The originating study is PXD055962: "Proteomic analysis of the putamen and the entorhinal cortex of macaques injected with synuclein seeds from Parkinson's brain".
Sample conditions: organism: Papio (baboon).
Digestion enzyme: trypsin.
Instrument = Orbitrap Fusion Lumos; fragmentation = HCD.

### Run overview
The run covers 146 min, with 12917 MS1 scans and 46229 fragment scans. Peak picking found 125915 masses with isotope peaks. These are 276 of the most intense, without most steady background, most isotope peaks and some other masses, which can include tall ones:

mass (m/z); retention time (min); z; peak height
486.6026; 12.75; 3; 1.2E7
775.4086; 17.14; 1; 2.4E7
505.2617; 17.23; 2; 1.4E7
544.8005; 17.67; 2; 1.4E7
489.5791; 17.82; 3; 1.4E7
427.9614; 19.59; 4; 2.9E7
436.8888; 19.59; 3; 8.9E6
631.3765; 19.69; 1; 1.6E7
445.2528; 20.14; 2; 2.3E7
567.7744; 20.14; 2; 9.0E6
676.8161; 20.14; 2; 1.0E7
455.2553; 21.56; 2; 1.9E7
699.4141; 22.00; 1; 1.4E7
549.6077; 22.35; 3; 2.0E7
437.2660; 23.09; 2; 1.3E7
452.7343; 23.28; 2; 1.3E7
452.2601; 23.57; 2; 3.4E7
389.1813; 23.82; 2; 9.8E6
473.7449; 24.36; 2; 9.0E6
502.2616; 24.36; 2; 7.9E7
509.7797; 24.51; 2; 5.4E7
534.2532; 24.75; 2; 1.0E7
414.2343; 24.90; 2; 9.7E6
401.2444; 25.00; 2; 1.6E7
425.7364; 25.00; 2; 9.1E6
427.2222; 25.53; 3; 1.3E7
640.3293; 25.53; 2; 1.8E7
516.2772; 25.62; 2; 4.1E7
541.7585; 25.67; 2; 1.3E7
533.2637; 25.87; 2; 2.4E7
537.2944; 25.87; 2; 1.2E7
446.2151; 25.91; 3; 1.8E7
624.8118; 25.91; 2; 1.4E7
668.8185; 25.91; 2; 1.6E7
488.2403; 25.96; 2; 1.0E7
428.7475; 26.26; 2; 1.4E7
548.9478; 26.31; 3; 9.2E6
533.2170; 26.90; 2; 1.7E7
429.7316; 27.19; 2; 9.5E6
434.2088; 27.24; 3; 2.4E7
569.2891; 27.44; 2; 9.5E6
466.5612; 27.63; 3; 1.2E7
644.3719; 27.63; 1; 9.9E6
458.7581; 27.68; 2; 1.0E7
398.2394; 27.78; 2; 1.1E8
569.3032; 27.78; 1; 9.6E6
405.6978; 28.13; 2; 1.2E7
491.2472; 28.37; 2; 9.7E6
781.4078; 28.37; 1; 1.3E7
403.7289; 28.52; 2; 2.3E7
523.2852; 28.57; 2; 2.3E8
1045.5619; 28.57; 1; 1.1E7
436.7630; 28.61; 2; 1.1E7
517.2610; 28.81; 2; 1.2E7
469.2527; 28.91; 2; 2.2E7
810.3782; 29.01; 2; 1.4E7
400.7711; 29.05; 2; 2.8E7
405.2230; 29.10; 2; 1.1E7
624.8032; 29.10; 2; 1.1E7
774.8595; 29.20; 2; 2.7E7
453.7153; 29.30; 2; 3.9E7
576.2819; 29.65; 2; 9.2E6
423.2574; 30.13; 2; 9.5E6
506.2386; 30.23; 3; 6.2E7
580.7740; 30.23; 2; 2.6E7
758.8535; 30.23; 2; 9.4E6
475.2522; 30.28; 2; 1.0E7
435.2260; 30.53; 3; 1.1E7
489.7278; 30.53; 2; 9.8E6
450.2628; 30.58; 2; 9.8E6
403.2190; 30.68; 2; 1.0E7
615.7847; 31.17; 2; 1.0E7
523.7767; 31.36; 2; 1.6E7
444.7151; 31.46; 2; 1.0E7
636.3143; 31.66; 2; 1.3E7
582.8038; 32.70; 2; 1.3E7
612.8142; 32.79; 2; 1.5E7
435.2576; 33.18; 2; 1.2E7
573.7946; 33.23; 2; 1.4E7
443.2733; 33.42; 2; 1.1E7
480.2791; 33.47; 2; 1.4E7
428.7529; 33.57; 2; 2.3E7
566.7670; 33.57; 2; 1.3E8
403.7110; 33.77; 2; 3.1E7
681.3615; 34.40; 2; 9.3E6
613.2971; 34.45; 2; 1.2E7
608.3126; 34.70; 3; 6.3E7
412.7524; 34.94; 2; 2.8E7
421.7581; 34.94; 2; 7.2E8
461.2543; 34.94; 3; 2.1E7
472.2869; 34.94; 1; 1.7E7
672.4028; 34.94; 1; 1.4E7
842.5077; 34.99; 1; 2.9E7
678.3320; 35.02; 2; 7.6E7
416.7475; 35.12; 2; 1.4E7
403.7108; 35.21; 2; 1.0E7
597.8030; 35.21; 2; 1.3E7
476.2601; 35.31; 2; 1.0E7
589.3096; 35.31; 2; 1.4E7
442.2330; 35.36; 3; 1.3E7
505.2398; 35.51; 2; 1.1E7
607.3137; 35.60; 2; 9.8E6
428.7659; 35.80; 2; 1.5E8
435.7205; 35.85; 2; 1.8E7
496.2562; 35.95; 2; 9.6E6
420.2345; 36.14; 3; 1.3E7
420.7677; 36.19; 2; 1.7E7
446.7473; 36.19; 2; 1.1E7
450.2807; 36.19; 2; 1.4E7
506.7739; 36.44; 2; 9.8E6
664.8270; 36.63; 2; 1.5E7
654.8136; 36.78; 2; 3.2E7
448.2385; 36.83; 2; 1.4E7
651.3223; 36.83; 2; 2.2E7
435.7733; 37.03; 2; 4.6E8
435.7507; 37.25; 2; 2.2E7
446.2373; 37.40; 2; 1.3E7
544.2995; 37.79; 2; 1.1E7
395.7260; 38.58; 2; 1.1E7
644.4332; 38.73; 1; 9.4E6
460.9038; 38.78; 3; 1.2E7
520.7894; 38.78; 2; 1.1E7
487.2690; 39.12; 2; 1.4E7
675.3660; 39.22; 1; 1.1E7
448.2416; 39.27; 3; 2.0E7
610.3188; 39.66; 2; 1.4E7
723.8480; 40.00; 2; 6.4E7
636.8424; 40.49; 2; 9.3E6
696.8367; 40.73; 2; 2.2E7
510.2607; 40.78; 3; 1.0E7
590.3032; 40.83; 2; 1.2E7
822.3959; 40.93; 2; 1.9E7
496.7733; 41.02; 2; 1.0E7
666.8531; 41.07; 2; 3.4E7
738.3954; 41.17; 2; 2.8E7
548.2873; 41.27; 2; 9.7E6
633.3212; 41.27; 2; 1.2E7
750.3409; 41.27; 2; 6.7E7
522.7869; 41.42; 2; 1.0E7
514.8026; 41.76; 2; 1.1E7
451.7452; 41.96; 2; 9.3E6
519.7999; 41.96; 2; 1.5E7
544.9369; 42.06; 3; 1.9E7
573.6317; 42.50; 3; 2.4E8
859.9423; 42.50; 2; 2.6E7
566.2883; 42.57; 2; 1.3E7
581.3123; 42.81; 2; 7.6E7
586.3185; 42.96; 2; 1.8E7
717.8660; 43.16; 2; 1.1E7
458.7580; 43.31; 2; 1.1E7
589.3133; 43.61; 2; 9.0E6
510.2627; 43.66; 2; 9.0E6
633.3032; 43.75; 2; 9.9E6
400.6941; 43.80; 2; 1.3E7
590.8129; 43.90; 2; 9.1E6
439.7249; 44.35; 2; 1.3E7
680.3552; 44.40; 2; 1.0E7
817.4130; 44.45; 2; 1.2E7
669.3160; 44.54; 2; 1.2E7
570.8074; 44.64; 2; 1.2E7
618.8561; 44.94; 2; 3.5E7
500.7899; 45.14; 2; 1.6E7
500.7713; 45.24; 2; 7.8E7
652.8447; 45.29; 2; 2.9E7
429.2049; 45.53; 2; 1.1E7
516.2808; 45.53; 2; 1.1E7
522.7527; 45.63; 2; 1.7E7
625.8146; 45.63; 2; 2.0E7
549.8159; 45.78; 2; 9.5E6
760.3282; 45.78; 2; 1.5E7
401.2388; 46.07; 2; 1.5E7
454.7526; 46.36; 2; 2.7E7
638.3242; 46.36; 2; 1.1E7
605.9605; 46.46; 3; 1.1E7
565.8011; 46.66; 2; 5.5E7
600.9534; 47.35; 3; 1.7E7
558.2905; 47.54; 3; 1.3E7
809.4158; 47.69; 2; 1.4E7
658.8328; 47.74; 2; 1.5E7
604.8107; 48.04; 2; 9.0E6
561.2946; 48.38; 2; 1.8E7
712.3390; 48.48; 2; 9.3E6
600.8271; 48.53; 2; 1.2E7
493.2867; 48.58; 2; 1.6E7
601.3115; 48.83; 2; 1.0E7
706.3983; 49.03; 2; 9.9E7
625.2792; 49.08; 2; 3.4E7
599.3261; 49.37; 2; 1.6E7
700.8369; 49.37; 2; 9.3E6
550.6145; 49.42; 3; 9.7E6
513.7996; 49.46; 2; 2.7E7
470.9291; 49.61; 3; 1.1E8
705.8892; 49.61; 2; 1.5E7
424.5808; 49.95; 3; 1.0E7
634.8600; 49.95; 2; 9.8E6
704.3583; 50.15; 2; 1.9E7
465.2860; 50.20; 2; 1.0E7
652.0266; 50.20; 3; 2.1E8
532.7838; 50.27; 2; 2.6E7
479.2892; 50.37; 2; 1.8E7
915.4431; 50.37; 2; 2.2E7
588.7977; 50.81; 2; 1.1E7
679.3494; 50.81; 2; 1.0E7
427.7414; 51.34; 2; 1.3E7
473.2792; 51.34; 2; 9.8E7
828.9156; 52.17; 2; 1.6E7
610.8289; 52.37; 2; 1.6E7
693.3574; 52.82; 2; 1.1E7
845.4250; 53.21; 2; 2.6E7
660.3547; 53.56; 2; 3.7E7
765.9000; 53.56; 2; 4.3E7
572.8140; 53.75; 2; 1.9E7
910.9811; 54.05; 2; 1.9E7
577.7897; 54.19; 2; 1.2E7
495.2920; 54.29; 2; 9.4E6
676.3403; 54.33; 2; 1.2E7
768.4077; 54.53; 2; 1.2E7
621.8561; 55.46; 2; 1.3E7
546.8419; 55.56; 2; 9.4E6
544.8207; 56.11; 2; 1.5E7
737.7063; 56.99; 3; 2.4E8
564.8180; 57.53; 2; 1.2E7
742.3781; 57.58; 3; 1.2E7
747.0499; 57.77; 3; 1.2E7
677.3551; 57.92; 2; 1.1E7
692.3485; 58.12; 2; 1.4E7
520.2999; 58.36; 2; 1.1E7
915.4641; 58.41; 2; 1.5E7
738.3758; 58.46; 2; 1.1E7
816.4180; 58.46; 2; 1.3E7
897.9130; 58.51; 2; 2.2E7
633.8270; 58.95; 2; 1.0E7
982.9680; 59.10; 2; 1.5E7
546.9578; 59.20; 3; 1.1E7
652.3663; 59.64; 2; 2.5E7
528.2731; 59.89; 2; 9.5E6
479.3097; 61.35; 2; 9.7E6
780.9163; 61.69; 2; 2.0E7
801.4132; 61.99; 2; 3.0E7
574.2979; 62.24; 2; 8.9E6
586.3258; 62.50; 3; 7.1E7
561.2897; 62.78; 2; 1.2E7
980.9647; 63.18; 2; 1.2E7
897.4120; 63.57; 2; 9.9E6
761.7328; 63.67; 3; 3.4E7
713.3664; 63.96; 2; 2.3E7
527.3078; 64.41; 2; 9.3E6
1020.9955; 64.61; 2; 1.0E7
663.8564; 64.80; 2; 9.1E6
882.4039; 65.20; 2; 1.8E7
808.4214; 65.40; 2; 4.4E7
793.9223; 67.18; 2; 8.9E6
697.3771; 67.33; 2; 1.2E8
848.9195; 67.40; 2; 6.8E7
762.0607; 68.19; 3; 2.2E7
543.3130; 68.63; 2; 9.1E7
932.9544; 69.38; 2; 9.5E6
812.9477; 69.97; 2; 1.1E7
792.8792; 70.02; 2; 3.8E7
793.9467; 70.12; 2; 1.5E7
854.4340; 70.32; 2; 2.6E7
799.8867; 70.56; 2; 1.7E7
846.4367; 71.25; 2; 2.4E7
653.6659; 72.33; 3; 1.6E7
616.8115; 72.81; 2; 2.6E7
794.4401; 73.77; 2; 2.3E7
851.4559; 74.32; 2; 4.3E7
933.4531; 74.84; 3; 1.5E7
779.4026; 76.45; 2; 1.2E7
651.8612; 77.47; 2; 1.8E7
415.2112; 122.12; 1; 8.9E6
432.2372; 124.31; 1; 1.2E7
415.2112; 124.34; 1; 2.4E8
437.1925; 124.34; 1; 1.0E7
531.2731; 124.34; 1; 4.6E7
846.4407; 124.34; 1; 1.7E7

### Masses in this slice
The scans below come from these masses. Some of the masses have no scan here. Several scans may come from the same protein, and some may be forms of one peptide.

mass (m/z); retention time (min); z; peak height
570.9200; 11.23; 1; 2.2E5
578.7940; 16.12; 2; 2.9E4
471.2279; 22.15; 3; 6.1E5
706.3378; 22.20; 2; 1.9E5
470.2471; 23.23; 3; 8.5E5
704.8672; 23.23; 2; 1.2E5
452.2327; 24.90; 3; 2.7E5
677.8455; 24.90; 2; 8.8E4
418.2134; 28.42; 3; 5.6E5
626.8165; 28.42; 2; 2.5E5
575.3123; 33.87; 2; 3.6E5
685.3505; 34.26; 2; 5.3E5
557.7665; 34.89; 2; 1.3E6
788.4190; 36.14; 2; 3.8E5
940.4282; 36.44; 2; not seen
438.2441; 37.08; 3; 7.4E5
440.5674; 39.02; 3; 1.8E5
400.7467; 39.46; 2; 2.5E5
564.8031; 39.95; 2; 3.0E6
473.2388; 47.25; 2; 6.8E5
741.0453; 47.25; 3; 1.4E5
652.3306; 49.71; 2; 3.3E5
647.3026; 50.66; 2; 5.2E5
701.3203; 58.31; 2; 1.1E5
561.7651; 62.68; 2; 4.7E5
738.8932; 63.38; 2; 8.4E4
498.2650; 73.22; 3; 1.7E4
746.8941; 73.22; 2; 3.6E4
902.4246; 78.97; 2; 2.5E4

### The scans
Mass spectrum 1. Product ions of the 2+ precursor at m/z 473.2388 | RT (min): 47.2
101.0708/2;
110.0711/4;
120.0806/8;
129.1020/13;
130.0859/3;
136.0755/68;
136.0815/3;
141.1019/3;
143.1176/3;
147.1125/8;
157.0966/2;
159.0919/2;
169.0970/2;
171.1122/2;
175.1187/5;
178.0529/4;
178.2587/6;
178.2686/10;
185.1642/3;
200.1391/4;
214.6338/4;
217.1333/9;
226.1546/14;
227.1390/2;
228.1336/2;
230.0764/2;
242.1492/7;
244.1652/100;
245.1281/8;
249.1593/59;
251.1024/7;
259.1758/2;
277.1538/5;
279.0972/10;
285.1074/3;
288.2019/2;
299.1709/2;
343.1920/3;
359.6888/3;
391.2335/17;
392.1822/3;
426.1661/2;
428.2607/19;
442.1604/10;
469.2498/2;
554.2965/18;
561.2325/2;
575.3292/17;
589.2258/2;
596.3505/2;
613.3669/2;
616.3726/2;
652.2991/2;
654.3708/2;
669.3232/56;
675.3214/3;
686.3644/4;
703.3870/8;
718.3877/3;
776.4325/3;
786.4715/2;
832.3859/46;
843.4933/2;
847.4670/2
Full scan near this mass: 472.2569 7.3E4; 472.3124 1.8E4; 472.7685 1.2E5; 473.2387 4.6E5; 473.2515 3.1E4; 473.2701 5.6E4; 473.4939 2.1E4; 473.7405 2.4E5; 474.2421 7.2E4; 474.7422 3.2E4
Candidates, best first:
  LYDYFPK | 99%
Protein: Cytochrome c1, heme protein, mitochondrial (CYC1, A0A8I5NVF4, Papio anubis)
Identified fragments:
F immonium 120.0806
y1-H2O 129.1020
y1-NH3 130.0859
Y immonium 136.0755
y1 147.1125
internal FP-CO 217.1333
y2-H2O 226.1546
y2-NH3 227.1390
y2 244.1652
internal FP 245.1281
a2 249.1593
internal YD-CO 251.1024
b2 277.1538
internal YD 279.0972
y3 391.2335
b3 392.1822
internal DYF 426.1661
internal YDY 442.1604
y4 554.2965
internal YDYF 589.2258
y5-NH3 652.2991
y5 669.3232
y6 832.3859

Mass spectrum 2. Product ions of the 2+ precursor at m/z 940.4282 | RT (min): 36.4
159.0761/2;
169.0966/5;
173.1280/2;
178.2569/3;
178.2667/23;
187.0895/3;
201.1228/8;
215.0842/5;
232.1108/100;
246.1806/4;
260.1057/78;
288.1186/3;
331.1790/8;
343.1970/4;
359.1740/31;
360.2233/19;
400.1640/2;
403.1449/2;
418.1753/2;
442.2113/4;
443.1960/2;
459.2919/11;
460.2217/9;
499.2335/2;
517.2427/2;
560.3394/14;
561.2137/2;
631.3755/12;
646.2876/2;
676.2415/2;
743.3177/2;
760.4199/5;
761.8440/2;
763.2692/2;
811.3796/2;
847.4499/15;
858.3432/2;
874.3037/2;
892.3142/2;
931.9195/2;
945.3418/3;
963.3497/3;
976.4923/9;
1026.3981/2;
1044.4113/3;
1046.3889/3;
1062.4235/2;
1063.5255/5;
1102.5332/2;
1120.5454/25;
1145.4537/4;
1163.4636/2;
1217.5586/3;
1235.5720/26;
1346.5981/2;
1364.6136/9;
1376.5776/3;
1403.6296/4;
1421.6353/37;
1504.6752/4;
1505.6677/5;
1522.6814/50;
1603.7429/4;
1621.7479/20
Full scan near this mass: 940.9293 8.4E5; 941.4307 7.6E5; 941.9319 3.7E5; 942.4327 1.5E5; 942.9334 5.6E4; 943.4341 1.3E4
Candidates, best first:
  FEVTGLM[Oxidation]EDTQYQFR | 55%
  anything else | 45%
Protein: Titin (TTN, A0A2I3N7F4, Papio anubis), if the peptide is right
Identified fragments:
p-NH3++ 931.9195
y10 1346.5981
y11 1403.6296
y12 1504.6752
y12 iso1 1505.6677
y13 1603.7429

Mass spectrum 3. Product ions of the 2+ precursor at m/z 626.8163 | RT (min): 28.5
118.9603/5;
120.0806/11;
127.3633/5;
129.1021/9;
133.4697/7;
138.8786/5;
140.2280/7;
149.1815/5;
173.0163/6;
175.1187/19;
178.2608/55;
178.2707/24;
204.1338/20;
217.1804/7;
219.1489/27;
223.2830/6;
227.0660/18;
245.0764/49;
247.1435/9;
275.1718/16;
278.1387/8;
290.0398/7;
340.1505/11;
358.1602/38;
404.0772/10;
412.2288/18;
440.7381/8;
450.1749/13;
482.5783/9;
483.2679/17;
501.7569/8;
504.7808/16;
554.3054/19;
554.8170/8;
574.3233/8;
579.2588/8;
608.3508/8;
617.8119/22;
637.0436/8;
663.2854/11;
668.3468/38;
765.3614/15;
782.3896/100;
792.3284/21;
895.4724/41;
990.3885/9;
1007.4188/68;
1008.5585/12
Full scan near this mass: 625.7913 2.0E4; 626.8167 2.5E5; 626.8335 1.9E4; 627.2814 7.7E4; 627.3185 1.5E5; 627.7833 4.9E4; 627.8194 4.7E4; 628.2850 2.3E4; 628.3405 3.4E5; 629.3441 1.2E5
Candidates, best first:
  EDLLNNAAHAGK | 99%
Protein: 4-aminobutyrate aminotransferase, mitochondrial (ABAT, A0A2I3N2G8, Papio anubis)
Identified fragments:
y1-H2O 129.1021
y2 204.1338
b2-H2O 227.0660
b2 245.0764
y3 275.1718
b3-H2O 340.1505
b3 358.1602
y4 412.2288
y5 483.2679
y10++ 504.7808
y6 554.3054
p-H2O++ 617.8119
y7 668.3468
y8-NH3 765.3614
y8 782.3896
y9 895.4724
y10 1008.5585

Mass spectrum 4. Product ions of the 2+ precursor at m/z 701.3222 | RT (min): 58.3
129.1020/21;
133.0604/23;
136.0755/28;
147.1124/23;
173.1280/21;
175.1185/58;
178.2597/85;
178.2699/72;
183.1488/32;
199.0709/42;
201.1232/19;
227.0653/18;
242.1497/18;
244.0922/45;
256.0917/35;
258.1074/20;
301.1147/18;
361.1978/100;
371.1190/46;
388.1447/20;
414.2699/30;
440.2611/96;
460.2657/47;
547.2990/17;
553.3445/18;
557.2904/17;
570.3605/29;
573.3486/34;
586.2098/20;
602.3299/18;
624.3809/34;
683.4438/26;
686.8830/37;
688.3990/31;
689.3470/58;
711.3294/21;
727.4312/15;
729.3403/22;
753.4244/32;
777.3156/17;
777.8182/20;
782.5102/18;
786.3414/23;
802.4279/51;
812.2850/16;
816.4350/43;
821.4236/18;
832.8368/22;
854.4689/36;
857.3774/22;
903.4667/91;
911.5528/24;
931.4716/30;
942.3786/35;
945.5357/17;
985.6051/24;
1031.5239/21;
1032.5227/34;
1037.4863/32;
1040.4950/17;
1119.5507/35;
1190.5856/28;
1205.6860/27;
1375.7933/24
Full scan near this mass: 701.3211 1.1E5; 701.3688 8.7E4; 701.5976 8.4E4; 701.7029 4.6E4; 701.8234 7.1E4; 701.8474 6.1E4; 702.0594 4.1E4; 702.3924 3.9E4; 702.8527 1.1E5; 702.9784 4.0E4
Candidates, best first:
  TN[Ammonia-loss]GDQSDQLVWR | 75%
  anything else | 25%
Protein: Copine-6 (CPNE6, A0A2I3MXI4, Papio anubis), if the peptide is right
Identified fragments:
y1 175.1185
b2 199.0709
b3 256.0917
internal GDQ 301.1147
y2 361.1978
b4 371.1190
internal GDQS 388.1447
y3 460.2657
y4 573.3486
b6 586.2098
y6 816.4350
y7 903.4667
b9 942.3786
y8 1031.5239

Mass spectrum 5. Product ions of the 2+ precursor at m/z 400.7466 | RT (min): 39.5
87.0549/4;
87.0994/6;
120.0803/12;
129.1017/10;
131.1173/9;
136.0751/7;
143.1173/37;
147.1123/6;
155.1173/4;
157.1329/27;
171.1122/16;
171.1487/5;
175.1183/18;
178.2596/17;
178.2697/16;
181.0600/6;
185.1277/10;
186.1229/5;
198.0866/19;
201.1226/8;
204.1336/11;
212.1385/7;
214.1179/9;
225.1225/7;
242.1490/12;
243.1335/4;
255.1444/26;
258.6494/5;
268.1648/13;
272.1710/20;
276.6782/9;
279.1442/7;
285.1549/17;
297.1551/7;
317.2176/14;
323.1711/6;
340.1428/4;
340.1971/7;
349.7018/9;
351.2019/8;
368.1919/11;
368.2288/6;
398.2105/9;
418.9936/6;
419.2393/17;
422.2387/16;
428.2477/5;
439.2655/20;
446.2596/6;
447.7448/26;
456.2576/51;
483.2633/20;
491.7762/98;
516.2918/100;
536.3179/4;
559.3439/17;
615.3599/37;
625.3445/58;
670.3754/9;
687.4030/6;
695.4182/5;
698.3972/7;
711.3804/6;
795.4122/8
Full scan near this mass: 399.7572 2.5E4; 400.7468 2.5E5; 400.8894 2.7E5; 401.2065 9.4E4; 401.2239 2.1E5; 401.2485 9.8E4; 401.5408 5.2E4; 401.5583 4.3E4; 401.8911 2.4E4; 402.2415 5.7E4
Candidates, best first:
  LQIEIGK | 85%
  LQIELGK | 5%
Protein: Lamin-B2 (LMNB2, A0A0A0MV39, Papio anubis)
Identified fragments (best match):
y1-H2O 129.1017
y1 147.1123
y2-H2O 186.1229
y2 204.1336
b2-NH3 225.1225
b2 242.1490
y3 317.2176
y4-H2O 428.2477
y4 446.2596
y5 559.3439
y6-NH3 670.3754
y6 687.4030

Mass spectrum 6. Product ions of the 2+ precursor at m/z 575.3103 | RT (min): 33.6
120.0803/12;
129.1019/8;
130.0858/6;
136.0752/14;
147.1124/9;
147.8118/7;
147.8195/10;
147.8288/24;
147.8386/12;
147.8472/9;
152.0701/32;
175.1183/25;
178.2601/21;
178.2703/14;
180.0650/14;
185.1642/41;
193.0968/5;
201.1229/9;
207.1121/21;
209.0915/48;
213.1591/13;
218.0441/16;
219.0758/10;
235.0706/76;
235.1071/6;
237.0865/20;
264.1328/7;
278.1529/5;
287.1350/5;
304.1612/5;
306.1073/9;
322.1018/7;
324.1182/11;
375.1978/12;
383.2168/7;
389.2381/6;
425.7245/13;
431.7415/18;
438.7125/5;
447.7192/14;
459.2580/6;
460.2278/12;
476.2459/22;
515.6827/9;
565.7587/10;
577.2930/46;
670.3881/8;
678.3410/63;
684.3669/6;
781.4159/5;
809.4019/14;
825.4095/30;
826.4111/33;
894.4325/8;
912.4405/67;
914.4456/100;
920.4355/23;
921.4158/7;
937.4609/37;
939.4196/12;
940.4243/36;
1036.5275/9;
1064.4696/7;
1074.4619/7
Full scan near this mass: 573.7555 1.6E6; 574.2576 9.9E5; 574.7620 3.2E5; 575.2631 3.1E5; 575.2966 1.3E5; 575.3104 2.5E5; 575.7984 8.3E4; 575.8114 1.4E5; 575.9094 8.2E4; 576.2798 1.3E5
Candidates, best first:
  IVQEYQLEK | 99%
Protein: NADH dehydrogenase [ubiquinone] 1 alpha subcomplex assembly factor 4 (NDUFAF4, A0A8I5N6Z9, Papio anubis)
Identified fragments:
y1-H2O 129.1019
y1-NH3 130.0858
Y immonium 136.0752
y1 147.1124
a2 185.1642
b2 213.1591
y3 389.2381
y7-H2O++ 460.2278
y6 809.4019
y7-NH3 920.4355
y7 937.4609
y8 1036.5275

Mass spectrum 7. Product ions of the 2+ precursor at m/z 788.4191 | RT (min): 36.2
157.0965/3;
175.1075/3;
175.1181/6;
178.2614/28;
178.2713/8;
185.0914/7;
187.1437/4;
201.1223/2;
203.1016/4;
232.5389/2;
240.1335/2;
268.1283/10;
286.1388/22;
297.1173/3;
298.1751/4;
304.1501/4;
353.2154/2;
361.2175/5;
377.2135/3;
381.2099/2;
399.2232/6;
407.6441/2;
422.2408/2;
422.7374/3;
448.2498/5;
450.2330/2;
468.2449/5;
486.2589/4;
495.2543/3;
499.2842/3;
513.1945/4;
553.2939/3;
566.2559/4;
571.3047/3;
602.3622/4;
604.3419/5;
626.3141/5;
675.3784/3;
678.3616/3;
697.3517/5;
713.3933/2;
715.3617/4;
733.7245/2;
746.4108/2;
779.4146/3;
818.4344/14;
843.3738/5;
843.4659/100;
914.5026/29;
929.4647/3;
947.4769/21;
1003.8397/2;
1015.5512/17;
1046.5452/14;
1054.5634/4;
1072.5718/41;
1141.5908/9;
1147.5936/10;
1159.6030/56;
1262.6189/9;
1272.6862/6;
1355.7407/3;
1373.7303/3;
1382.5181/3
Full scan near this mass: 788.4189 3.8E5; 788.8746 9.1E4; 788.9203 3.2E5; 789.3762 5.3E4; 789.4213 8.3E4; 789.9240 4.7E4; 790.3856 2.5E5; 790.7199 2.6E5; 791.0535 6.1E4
Candidates, best first:
  TTTLSGTAPAAGVATTR | 99%
Protein: Microtubule-associated protein (MAP4, A0A8I5N5A1, Papio anubis)
Identified fragments:
internal GV 157.0965
a2 175.1075
y1 175.1181
b2-H2O 185.0914
internal LS 201.1223
b2 203.1016
internal APA 240.1335
b3-H2O 286.1388
b3 304.1501
y3 377.2135
b4-H2O 399.2232
y9++ 422.2408
y4 448.2498
b5-H2O 486.2589
y13-H2O++ 571.3047
y6 604.3419
y7 675.3784
y15-H2O++ 678.3616
b8-H2O 715.3617
y8 746.4108
p-H2O++ 779.4146
y9 843.4659
y10 914.5026
y11 1015.5512
y12-H2O 1054.5634
y12 1072.5718
y13-H2O 1141.5908
y13 1159.6030
y14 1272.6862
y15 1373.7303

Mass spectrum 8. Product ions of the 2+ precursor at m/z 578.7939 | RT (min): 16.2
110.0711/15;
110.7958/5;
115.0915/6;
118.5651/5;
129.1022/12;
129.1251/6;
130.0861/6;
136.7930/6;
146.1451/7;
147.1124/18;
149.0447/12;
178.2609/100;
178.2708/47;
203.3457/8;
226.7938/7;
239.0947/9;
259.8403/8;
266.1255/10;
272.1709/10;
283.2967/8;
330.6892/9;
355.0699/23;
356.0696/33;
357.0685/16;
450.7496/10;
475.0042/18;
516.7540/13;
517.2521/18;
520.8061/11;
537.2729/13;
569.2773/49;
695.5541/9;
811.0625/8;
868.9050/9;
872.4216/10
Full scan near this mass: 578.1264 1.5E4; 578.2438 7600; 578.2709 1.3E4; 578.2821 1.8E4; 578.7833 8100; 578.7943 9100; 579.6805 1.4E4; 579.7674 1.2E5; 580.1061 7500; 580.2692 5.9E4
Candidates, best first: unknown

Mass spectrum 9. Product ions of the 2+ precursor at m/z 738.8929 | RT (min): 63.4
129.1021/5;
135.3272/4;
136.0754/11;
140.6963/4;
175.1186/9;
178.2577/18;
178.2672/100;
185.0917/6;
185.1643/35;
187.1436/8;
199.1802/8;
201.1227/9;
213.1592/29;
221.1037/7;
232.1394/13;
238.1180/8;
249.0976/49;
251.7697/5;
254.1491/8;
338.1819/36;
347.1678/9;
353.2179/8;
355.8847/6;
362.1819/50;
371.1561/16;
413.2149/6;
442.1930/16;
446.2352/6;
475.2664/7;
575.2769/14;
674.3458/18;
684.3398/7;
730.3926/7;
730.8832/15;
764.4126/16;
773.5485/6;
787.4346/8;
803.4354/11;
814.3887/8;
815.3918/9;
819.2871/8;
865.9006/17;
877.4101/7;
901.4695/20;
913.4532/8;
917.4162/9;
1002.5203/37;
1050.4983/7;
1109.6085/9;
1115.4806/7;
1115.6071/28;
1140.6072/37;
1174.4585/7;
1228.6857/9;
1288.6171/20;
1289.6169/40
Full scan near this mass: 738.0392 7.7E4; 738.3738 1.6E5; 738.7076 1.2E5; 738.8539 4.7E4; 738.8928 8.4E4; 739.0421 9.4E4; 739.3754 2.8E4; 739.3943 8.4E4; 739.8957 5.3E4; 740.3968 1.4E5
Candidates, best first:
  [Gln->pyro-Glu]-QHLLTNLVEVDGR | 99%
Protein: sn-1-specific diacylglycerol lipase ABHD11 (ABHD11, A0A096NQD1, Papio anubis)
Identified fragments:
y1 175.1186
a2 221.1037
y2 232.1394
b2 249.0976
y3 347.1678
b3 362.1819
y4 446.2352
b4 475.2664
y5 575.2769
y6 674.3458
y7 787.4346
b7 803.4354
y8 901.4695
y9 1002.5203
y10 1115.6071
y11 1228.6857

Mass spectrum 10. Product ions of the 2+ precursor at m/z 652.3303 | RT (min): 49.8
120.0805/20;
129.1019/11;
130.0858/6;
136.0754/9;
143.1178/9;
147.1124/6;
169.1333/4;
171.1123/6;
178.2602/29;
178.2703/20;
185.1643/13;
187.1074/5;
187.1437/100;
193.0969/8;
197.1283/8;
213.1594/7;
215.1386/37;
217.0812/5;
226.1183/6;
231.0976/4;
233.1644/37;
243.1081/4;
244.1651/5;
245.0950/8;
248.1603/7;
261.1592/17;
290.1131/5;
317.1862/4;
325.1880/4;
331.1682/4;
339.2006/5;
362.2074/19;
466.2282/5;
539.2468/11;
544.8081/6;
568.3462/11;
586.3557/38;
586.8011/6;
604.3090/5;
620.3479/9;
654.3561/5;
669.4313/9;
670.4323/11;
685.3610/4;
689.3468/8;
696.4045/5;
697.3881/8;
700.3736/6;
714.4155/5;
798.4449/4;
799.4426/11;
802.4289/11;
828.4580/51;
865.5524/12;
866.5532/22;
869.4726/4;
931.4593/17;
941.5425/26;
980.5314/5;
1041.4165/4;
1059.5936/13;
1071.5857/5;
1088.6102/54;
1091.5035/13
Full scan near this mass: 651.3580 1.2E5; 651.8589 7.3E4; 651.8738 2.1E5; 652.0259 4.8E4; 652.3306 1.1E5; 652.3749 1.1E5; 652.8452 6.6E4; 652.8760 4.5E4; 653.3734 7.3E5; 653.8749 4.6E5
Candidates, best first:
  VLC[Carbamidomethyl]ELADLQDK | 85%
  anything else | 15%
Protein: T-complex protein 1 subunit alpha (A0A096MSH4, Papio anubis)
Identified fragments:
y1-H2O 129.1019
y1-NH3 130.0858
y1 147.1124
a2 185.1643
b2 213.1594
y6 689.3468
y7 802.4289
y9 1091.5035

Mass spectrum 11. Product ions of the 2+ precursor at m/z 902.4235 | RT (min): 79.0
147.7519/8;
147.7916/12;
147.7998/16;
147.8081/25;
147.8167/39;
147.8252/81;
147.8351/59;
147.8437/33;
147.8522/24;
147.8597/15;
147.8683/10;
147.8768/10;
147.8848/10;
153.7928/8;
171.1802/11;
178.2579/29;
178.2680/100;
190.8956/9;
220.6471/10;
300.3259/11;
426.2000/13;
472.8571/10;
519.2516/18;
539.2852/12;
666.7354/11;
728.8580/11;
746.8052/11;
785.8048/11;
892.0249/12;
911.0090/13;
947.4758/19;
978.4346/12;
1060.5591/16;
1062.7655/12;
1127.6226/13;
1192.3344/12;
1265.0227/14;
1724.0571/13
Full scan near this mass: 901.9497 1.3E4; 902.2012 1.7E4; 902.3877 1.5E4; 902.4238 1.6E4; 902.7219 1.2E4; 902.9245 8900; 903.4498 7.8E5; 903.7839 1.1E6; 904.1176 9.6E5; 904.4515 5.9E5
Candidates, best first:
  [Acetyl]-M[Oxidation]EPAEQLSELVSAEGR | 60%
  anything else | 40%
Protein: Guanine nucleotide exchange factor MSS4 (RABIF, A0A2I3N1I3, Papio anubis), if the peptide is right
Identified fragments:
y5 519.2516
y9 947.4758
y10 1060.5591

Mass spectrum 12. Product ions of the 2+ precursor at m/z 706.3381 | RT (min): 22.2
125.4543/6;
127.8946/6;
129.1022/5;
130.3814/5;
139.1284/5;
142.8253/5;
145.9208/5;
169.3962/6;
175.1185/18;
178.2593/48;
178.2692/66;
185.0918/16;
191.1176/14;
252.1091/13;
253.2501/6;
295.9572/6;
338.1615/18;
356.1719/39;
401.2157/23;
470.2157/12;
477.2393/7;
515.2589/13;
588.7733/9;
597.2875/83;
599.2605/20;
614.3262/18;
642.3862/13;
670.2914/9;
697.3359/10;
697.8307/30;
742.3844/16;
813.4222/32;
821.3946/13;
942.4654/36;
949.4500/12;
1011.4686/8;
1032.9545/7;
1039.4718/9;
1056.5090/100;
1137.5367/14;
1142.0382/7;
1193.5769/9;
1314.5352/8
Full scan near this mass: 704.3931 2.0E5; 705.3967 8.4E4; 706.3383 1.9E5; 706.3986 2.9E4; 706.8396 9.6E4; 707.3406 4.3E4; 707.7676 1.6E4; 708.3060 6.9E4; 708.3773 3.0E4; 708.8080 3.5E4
Candidates, best first:
  AFHNEAQVNPER | 99%
Protein: T-complex protein 1 subunit alpha (A0A096MSH4, Papio anubis)
Identified fragments:
y1 175.1185
a2 191.1176
internal HN 252.1091
b3-H2O 338.1615
b3 356.1719
y3 401.2157
b4 470.2157
y4 515.2589
y10-NH3++ 588.7733
y10++ 597.2875
b5 599.2605
y5 614.3262
b6 670.2914
p-H2O++ 697.3359
p-NH3++ 697.8307
y6 742.3844
y7 813.4222
y8 942.4654
b9 1011.4686
y9 1056.5090
y10 1193.5769
Apparently also in the isolation window: TTASTQMNVQSSR, 2+, precursor 705.84. Ions: y4 477.2393, y7 821.3946, y8 949.4500, y10 1137.5367

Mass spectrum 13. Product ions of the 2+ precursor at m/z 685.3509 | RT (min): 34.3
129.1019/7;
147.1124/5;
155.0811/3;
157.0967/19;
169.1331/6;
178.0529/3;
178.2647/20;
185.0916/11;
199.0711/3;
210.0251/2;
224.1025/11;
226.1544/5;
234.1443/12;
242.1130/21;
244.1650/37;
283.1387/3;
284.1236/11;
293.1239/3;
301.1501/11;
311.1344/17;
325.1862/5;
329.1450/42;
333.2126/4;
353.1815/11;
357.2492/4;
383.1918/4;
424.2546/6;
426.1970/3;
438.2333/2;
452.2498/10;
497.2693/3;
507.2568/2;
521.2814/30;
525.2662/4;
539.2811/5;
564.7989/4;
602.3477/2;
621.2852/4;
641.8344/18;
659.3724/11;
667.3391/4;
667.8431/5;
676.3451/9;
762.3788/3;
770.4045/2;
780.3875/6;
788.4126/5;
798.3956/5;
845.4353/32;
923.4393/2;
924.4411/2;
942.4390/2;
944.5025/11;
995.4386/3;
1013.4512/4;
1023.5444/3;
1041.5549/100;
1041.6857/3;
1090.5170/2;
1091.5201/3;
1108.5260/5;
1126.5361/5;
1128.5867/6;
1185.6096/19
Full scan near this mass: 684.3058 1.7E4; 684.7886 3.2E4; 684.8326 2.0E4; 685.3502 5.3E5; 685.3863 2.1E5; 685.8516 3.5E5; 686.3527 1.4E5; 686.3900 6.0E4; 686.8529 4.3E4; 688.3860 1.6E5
Candidates, best first:
  SPGSPVGEGTGSLPK | 99%
Protein: Alpha-adducin (ADD1, A0A096NZ36, Papio anubis)
Identified fragments:
y1-H2O 129.1019
y1 147.1124
internal PG 155.0811
a2 157.0967
b2 185.0916
b3-H2O 224.1025
y2-H2O 226.1544
b3 242.1130
y2 244.1650
a4 301.1501
b4-H2O 311.1344
b4 329.1450
y3 357.2492
internal PVGE 383.1918
b5 426.1970
internal PGSPV 438.2333
a6 497.2693
b6-H2O 507.2568
y11++ 521.2814
b6 525.2662
y12++ 564.7989
y6 602.3477
y14++ 641.8344
y7 659.3724
p-H2O++ 676.3451
y8-H2O 770.4045
y8 788.4126
y9 845.4353
y10 944.5025
b12-H2O 995.4386
b12 1013.4512
y11-H2O 1023.5444
y11 1041.5549
b13-H2O 1108.5260
b13 1126.5361
y12 1128.5867
y13 1185.6096

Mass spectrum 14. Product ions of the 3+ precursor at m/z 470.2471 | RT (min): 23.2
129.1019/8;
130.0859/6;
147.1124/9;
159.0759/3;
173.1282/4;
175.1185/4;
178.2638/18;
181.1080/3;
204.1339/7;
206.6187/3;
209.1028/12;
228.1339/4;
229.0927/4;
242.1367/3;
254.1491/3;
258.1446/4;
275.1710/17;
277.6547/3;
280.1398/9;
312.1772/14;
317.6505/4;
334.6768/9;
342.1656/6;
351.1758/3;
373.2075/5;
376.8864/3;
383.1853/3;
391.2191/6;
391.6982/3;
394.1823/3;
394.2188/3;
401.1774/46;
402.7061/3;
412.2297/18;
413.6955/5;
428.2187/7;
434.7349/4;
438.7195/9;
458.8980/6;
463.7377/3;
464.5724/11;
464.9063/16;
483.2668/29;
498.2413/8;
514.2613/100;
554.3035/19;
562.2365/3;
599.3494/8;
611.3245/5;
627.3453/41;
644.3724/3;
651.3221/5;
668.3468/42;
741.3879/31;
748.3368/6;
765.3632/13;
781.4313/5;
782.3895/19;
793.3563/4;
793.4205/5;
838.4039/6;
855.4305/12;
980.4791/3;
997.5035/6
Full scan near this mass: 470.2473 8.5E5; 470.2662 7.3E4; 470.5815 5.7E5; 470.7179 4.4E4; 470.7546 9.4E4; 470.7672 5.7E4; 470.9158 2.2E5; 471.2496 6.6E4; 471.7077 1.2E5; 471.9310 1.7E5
Relative to scan 3, this peptide measures about 156.10 Da heavier. Recurring here: that scan's y2, y3, y4, y5, y6, y7 and y8. Moved by the same mass: that scan's b2 to 401.1774 (b3 here), b3 to 514.2613 (b4 here).
Candidates, best first:
  REDLLNNAAHAGK | 99%
Protein: 4-aminobutyrate aminotransferase, mitochondrial (ABAT, A0A2I3N2G8, Papio anubis)
Identified fragments:
y1-H2O 129.1019
y1-NH3 130.0859
y1 147.1124
internal AH-CO 181.1080
y2 204.1339
y4++ 206.6187
internal AH 209.1028
internal LN 228.1339
internal NN 229.0927
y5++ 242.1367
y3-NH3 258.1446
y3 275.1710
y6++ 277.6547
internal AAH 280.1398
y7++ 334.6768
internal AAHA 351.1758
y8-NH3++ 383.1853
y8++ 391.6982
internal NAAH 394.1823
y4-H2O 394.2188
b3 401.1774
y4 412.2297
b7++ 428.2187
b8++ 463.7377
p-NH3+++ 464.5724
p-NH3+++ iso1 464.9063
y5 483.2668
b4 514.2613
y6 554.3035
a5 599.3494
b5 627.3453
y7-NH3 651.3221
y7 668.3468
b6 741.3879
y8-NH3 765.3632
y8 782.3895
b7-NH3 838.4039
b7 855.4305
b9-NH3 980.4791
b9 997.5035

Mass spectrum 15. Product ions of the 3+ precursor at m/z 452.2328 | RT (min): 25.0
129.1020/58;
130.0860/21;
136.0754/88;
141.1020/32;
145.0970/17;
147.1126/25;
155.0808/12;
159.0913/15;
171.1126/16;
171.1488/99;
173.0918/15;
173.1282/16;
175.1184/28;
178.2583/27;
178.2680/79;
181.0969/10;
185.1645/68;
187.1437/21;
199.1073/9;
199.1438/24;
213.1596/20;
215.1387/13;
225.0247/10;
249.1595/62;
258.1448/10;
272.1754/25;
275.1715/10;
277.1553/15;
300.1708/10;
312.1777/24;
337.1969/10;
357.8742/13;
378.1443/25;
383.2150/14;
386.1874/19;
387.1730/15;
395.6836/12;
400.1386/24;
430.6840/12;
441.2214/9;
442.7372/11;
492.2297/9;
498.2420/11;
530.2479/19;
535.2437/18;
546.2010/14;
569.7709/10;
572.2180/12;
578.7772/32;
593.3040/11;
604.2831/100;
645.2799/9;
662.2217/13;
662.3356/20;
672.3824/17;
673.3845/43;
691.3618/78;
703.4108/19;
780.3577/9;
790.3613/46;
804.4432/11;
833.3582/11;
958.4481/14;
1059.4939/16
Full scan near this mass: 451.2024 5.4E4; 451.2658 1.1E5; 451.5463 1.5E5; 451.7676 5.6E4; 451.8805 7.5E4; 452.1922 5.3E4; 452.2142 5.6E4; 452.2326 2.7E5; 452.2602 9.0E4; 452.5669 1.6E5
Candidates, best first:
  VVPTTDHIDTEK | 90%
Protein: TIP41-like protein (TIPRL, A0A096N0J9, Papio anubis)
Identified fragments:
y1-H2O 129.1020
y1-NH3 130.0860
y1 147.1126
a2 171.1488
b2 199.1438
y2-H2O 258.1448
y10+++ 386.1874
y4 492.2297
y9++ 530.2479
y10-H2O++ 569.7709
y10++ 578.7772
y8 958.4481
y9 1059.4939
Apparently also in the isolation window: YLATASTM[Oxidation]DHAR, 3+, precursor 451.55. Ions: y1 175.1184, b2 277.1553, y3 383.2150, y4 498.2420, y5 645.2799, y7 833.3582

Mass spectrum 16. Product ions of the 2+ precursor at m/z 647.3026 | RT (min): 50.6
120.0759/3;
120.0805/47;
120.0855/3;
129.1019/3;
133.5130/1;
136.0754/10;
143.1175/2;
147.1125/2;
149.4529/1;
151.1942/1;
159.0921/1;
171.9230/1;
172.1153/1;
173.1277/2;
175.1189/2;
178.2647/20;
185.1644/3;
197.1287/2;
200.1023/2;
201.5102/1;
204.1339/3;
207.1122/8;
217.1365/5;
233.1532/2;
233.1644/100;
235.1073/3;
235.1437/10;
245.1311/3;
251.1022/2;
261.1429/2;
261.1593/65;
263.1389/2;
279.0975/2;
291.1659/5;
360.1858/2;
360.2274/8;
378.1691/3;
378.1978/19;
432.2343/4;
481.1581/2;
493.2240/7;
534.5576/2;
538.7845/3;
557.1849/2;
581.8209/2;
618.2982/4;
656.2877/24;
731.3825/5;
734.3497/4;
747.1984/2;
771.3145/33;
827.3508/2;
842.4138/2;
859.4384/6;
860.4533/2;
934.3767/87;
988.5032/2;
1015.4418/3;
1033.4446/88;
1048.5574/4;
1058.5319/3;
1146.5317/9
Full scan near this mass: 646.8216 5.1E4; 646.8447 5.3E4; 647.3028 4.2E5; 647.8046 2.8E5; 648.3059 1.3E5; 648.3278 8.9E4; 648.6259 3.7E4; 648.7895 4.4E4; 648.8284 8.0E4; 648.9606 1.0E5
Candidates, best first:
  FLVYDYDSSGK | 99%
Protein: Copine-6 (CPNE6, A0A2I3MXI4, Papio anubis)
Identified fragments:
F immonium 120.0805
y1-H2O 129.1019
Y immonium 136.0754
y1 147.1125
y2 204.1339
a2 233.1644
internal VY-CO 235.1437
internal YD-CO 251.1022
b2 261.1593
internal VY 263.1389
internal YD 279.0975
y3 291.1659
y4-H2O 360.1858
b3 360.2274
y4 378.1978
internal DYDS 481.1581
y5 493.2240
internal YDYD 557.1849
y6 656.2877
y7 771.3145
y8 934.3767
y9-H2O 1015.4418
y9 1033.4446
y10 1146.5317

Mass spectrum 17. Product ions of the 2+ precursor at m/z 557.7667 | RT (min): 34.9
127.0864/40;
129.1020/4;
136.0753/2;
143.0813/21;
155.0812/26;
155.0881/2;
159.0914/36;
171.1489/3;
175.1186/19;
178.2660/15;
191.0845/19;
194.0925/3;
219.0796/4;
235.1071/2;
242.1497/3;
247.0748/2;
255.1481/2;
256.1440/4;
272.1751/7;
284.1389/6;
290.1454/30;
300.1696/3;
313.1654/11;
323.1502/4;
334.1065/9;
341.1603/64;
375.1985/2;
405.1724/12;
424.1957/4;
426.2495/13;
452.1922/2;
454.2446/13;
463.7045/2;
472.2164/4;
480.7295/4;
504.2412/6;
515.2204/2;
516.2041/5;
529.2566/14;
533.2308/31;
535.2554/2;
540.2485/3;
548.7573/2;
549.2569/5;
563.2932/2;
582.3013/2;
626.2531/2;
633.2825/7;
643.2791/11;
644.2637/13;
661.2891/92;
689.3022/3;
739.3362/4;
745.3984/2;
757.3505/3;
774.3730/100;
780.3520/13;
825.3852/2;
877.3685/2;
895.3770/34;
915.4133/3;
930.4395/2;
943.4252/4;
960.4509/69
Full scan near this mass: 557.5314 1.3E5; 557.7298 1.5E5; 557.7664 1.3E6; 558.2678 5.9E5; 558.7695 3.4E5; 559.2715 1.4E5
Candidates, best first:
  GPWLQQDDR | 99%
Protein: NADH dehydrogenase [ubiquinone] 1 alpha subcomplex subunit 10, mitochondrial (NDUFA10, A0A096NPA4, Papio anubis)
Identified fragments:
a2 127.0864
b2 155.0812
W immonium 159.0914
y1 175.1186
internal LQ 242.1497
internal PW-CO 256.1440
internal WL-CO 272.1751
internal PW 284.1389
y2 290.1454
internal WL 300.1696
a3 313.1654
b3-H2O 323.1502
b3 341.1603
y3 405.1724
a4 426.2495
b4 454.2446
y7-NH3++ 472.2164
y7++ 480.7295
y4-H2O 515.2204
y4-NH3 516.2041
y8++ 529.2566
y4 533.2308
p-H2O++ 548.7573
p-NH3++ 549.2569
b5 582.3013
y5-H2O 643.2791
y5-NH3 644.2637
y5 661.2891
y6-NH3 757.3505
y6 774.3730
b7 825.3852
y7-NH3 943.4252
y7 960.4509

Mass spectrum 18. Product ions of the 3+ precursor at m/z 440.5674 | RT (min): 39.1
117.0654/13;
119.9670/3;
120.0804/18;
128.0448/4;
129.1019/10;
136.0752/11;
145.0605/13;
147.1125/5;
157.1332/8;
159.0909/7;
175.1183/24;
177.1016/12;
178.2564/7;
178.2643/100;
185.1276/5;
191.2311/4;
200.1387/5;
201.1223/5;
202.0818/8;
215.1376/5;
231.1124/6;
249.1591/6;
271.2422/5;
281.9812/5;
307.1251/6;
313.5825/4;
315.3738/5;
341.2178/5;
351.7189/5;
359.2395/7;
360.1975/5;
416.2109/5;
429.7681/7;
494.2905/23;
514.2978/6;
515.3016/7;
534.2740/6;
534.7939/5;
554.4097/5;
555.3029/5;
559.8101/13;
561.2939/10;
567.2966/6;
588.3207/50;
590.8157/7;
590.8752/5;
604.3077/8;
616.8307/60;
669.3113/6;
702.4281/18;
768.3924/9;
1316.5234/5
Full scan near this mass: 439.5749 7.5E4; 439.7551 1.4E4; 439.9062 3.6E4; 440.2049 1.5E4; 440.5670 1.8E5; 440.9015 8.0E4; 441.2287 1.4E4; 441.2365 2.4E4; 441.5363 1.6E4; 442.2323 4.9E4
Candidates, best first:
  SGGMERPFVLAR | 99%
Protein: Neutral alpha-glucosidase AB (GANAB, A0A096MPA8, Papio anubis)
Identified fragments:
a2 117.0654
F immonium 120.0804
b2 145.0605
internal LA-CO 157.1332
y1 175.1183
internal LA 185.1276
b3 202.0818
y6++ 351.7189
y3 359.2395
y7++ 429.7681
y8++ 494.2905
y9++ 559.8101
y10++ 588.3207
y11++ 616.8307
y6 702.4281

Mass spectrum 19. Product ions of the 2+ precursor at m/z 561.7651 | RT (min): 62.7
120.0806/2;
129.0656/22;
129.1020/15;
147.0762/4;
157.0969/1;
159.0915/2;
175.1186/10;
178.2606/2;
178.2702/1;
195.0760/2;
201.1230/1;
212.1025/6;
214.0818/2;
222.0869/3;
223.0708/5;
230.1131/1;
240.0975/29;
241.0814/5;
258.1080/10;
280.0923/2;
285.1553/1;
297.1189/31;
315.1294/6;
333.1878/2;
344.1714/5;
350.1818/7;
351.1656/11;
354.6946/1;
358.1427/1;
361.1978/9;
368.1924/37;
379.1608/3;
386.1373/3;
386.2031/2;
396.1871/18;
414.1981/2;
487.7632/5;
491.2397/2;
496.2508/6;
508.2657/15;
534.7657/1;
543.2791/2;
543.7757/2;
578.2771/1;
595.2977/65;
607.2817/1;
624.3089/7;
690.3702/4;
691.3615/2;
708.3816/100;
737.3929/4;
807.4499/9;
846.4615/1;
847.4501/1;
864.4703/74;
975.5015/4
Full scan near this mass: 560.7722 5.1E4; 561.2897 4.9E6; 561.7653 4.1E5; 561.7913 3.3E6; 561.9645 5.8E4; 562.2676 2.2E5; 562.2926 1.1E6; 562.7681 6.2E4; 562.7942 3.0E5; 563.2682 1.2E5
Candidates, best first:
  C[Pyro-carbamidomethyl]EILQYSAR | 40%
  anything else | 60%
Protein: NADH dehydrogenase [ubiquinone] 1 alpha subcomplex subunit 10, mitochondrial (NDUFA10, A0A096NPA4, Papio anubis), if the peptide is right
Identified fragments:
y1 175.1186
y3 333.1878
a3 358.1427
b3 386.1373
y4 496.2508
y5-NH3 607.2817
y5 624.3089
y6 737.3929

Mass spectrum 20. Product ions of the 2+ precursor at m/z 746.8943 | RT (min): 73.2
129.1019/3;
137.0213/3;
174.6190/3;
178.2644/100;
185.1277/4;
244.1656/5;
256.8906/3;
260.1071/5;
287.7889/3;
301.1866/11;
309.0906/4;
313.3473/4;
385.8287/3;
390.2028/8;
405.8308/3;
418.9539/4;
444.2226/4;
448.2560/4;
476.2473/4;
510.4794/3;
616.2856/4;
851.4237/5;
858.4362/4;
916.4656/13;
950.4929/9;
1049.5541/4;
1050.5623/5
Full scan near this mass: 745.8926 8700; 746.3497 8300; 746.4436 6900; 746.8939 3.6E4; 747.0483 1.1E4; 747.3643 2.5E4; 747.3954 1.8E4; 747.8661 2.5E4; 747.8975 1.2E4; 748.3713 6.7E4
Candidates, best first:
  ALMQVVDFLSQNK | 90%
Protein: NIF3-like protein 1 (NIF3L1, A0A096N0A0, Papio anubis)
Identified fragments:
y1-H2O 129.1019
b2 185.1277
b4 444.2226
y4 476.2473
y7 851.4237
y8 950.4929
y9 1049.5541
y9 iso1 1050.5623

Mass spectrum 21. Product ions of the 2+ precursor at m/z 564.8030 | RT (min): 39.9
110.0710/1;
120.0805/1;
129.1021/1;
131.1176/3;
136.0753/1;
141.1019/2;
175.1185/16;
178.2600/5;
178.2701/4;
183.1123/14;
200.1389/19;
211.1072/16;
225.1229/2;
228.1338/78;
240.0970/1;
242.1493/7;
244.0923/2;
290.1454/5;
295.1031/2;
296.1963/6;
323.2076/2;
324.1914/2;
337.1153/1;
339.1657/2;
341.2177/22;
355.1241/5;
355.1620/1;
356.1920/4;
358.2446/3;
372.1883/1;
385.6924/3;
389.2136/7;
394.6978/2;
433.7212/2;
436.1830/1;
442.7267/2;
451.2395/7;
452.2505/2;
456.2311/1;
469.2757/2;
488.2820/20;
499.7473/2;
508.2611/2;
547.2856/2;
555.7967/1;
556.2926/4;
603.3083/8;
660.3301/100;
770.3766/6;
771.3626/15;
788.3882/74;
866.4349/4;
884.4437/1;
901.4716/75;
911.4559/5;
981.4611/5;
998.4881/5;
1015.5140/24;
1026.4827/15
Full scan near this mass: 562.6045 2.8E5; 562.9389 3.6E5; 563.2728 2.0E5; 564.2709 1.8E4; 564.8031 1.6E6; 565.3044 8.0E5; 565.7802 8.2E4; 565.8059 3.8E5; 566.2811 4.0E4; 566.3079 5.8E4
Candidates, best first:
  INLQGDVVDR | 99%
Protein: Alpha-adducin (ADD1, A0A096NZ36, Papio anubis)
Identified fragments:
y1 175.1185
a2 200.1389
b2-NH3 211.1072
b2 228.1338
internal LQ 242.1493
y2 290.1454
b3-H2O 323.2076
b3-NH3 324.1914
b3 341.2177
internal NLQ 356.1920
y3-NH3 372.1883
y7-H2O++ 385.6924
y3 389.2136
y7++ 394.6978
y8-NH3++ 442.7267
y8++ 451.2395
b4-NH3 452.2505
b4 469.2757
y4 488.2820
y9-NH3++ 499.7473
y9++ 508.2611
p-H2O++ 555.7967
p-NH3++ 556.2926
y5 603.3083
y6 660.3301
y7-H2O 770.3766
y7-NH3 771.3626
y7 788.3882
y8-NH3 884.4437
y8 901.4716
y9-NH3 998.4881
y9 1015.5140

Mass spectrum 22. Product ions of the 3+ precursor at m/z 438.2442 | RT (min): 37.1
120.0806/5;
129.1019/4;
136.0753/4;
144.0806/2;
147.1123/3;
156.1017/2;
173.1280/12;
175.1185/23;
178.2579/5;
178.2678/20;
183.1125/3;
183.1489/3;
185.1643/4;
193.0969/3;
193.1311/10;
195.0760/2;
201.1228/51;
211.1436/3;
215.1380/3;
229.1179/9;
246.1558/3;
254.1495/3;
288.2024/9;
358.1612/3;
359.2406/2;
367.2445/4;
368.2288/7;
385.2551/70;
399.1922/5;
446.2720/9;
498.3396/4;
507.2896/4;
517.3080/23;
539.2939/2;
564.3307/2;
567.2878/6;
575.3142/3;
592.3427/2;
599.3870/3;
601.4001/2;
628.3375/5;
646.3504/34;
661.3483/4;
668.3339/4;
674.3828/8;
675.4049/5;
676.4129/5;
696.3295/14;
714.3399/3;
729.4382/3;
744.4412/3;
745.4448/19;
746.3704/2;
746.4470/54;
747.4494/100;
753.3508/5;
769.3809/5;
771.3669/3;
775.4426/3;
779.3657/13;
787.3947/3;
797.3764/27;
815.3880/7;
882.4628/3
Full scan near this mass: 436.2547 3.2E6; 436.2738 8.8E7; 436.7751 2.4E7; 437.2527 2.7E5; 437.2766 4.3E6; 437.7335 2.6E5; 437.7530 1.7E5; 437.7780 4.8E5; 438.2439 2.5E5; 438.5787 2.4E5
Candidates, best first:
  EGIREETIPLR | 99%
Protein: Proteasome subunit beta (PSMB1, A0A096NVZ7, Papio anubis)
Identified fragments:
y1 175.1185
y3++ 193.1311
y2 288.2024
y3-H2O 367.2445
y3-NH3 368.2288
y3 385.2551
b7-H2O++ 399.1922
y4 498.3396
y8++ 507.2896
b5-H2O 567.2878
y10++ 592.3427
y5 599.3870
b6-H2O 696.3295
b6 714.3399
a7 787.3947
b7-H2O 797.3764
b7 815.3880
Apparently also in the isolation window: DLEAIASR, 2+, precursor 437.73. Ions: b2 229.1179, b3 358.1612, y4 446.2720, y5 517.3080, y6 646.3504

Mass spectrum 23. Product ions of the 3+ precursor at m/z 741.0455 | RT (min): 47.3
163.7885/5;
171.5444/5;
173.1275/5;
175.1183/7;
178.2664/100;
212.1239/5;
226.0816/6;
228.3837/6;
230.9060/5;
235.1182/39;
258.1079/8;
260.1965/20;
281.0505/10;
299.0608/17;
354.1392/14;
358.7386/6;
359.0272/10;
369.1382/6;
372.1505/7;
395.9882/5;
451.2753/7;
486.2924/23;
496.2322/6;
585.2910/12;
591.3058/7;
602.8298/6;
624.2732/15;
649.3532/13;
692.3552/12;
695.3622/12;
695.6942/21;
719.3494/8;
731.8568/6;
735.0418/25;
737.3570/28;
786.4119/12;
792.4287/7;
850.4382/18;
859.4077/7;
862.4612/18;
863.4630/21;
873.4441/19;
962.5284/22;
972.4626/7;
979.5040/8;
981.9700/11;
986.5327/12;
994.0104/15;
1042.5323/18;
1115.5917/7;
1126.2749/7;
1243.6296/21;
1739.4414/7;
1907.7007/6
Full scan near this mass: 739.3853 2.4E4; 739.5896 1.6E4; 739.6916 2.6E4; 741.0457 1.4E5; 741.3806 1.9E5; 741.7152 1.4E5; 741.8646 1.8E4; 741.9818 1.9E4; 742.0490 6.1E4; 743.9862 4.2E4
Candidates, best first:
  HPSTSNLLQEQISHYPEIK | 99%
Protein: NADH dehydrogenase [ubiquinone] 1 alpha subcomplex assembly factor 4 (NDUFAF4, A0A8I5N6Z9, Papio anubis)
Identified fragments:
b2 235.1182
internal QE 258.1079
y2 260.1965
y4 486.2924
b6 624.2732
y5 649.3532
y18+++ 695.3622
y18+++ iso1 695.6942
b7-H2O 719.3494
p-H2O+++ 735.0418
b7 737.3570
y6 786.4119
b8 850.4382
b15-H2O++ 859.4077
y7 873.4441
b17-H2O++ 972.4626
y8 986.5327
y17++ 994.0104
y18++ 1042.5323
y10 1243.6296

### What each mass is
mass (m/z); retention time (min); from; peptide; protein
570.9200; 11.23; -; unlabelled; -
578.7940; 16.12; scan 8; unlabelled; -
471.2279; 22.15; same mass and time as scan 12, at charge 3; AFHNEAQVNPER; T-complex protein 1 subunit alpha (A0A096MSH4)
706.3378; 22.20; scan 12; AFHNEAQVNPER; T-complex protein 1 subunit alpha (A0A096MSH4)
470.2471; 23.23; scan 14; REDLLNNAAHAGK; ABAT
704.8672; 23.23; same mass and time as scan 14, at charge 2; REDLLNNAAHAGK; ABAT
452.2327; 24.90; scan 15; VVPTTDHIDTEK; TIPRL
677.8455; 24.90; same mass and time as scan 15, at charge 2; VVPTTDHIDTEK; TIPRL
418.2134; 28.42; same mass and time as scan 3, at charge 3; EDLLNNAAHAGK; ABAT
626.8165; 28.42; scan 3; EDLLNNAAHAGK; ABAT
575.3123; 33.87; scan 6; IVQEYQLEK; NDUFAF4
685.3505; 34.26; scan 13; SPGSPVGEGTGSLPK; ADD1
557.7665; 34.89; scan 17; GPWLQQDDR; NDUFA10
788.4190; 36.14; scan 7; TTTLSGTAPAAGVATTR; MAP4
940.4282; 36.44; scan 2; FEVTGLM[Oxidation]EDTQYQFR (uncertain); TTN, if the peptide is right
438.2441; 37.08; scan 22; EGIREETIPLR; PSMB1
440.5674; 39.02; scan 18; SGGMERPFVLAR; GANAB
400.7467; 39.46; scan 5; LQIEIGK; LMNB2
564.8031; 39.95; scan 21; INLQGDVVDR; ADD1
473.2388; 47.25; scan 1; LYDYFPK; CYC1
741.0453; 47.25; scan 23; HPSTSNLLQEQISHYPEIK; NDUFAF4
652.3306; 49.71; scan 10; VLC[Carbamidomethyl]ELADLQDK; T-complex protein 1 subunit alpha (A0A096MSH4)
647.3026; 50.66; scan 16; FLVYDYDSSGK; CPNE6
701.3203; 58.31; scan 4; TN[Ammonia-loss]GDQSDQLVWR (uncertain); CPNE6, if the peptide is right
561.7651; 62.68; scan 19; C[Pyro-carbamidomethyl]EILQYSAR (only a guess); NDUFA10, if the peptide is right
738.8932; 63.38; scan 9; [Gln->pyro-Glu]-QHLLTNLVEVDGR; ABHD11
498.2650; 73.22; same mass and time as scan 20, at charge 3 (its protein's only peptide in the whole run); ALMQVVDFLSQNK; NIF3L1 (rests on one peptide)
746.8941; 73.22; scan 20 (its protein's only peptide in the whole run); ALMQVVDFLSQNK; NIF3L1 (rests on one peptide)
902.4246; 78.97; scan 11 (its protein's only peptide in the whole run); [Acetyl]-M[Oxidation]EPAEQLSELVSAEGR (uncertain); RABIF, if the peptide is right (rests on one peptide)

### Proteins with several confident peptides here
- Scans 3 and 14: 2 peptides of 4-aminobutyrate aminotransferase, mitochondrial (ABAT, A0A2I3N2G8, Papio anubis). These scans cover residues 401-413 of its 516 residues.
- Scans 6 and 23: 2 peptides of NADH dehydrogenase [ubiquinone] 1 alpha subcomplex assembly factor 4 (NDUFAF4, A0A8I5N6Z9, Papio anubis). These scans cover residues 33-51 and 138-146 of its 175 residues.
- Scans 10 and 12: 2 peptides of T-complex protein 1 subunit alpha (A0A096MSH4, Papio anubis). These scans cover residues 74-84 and 469-480 of its 556 residues.
- Scans 13 and 21: 2 peptides of Alpha-adducin (ADD1, A0A096NZ36, Papio anubis). These scans cover residues 200-209 and 355-369 of its 768 residues.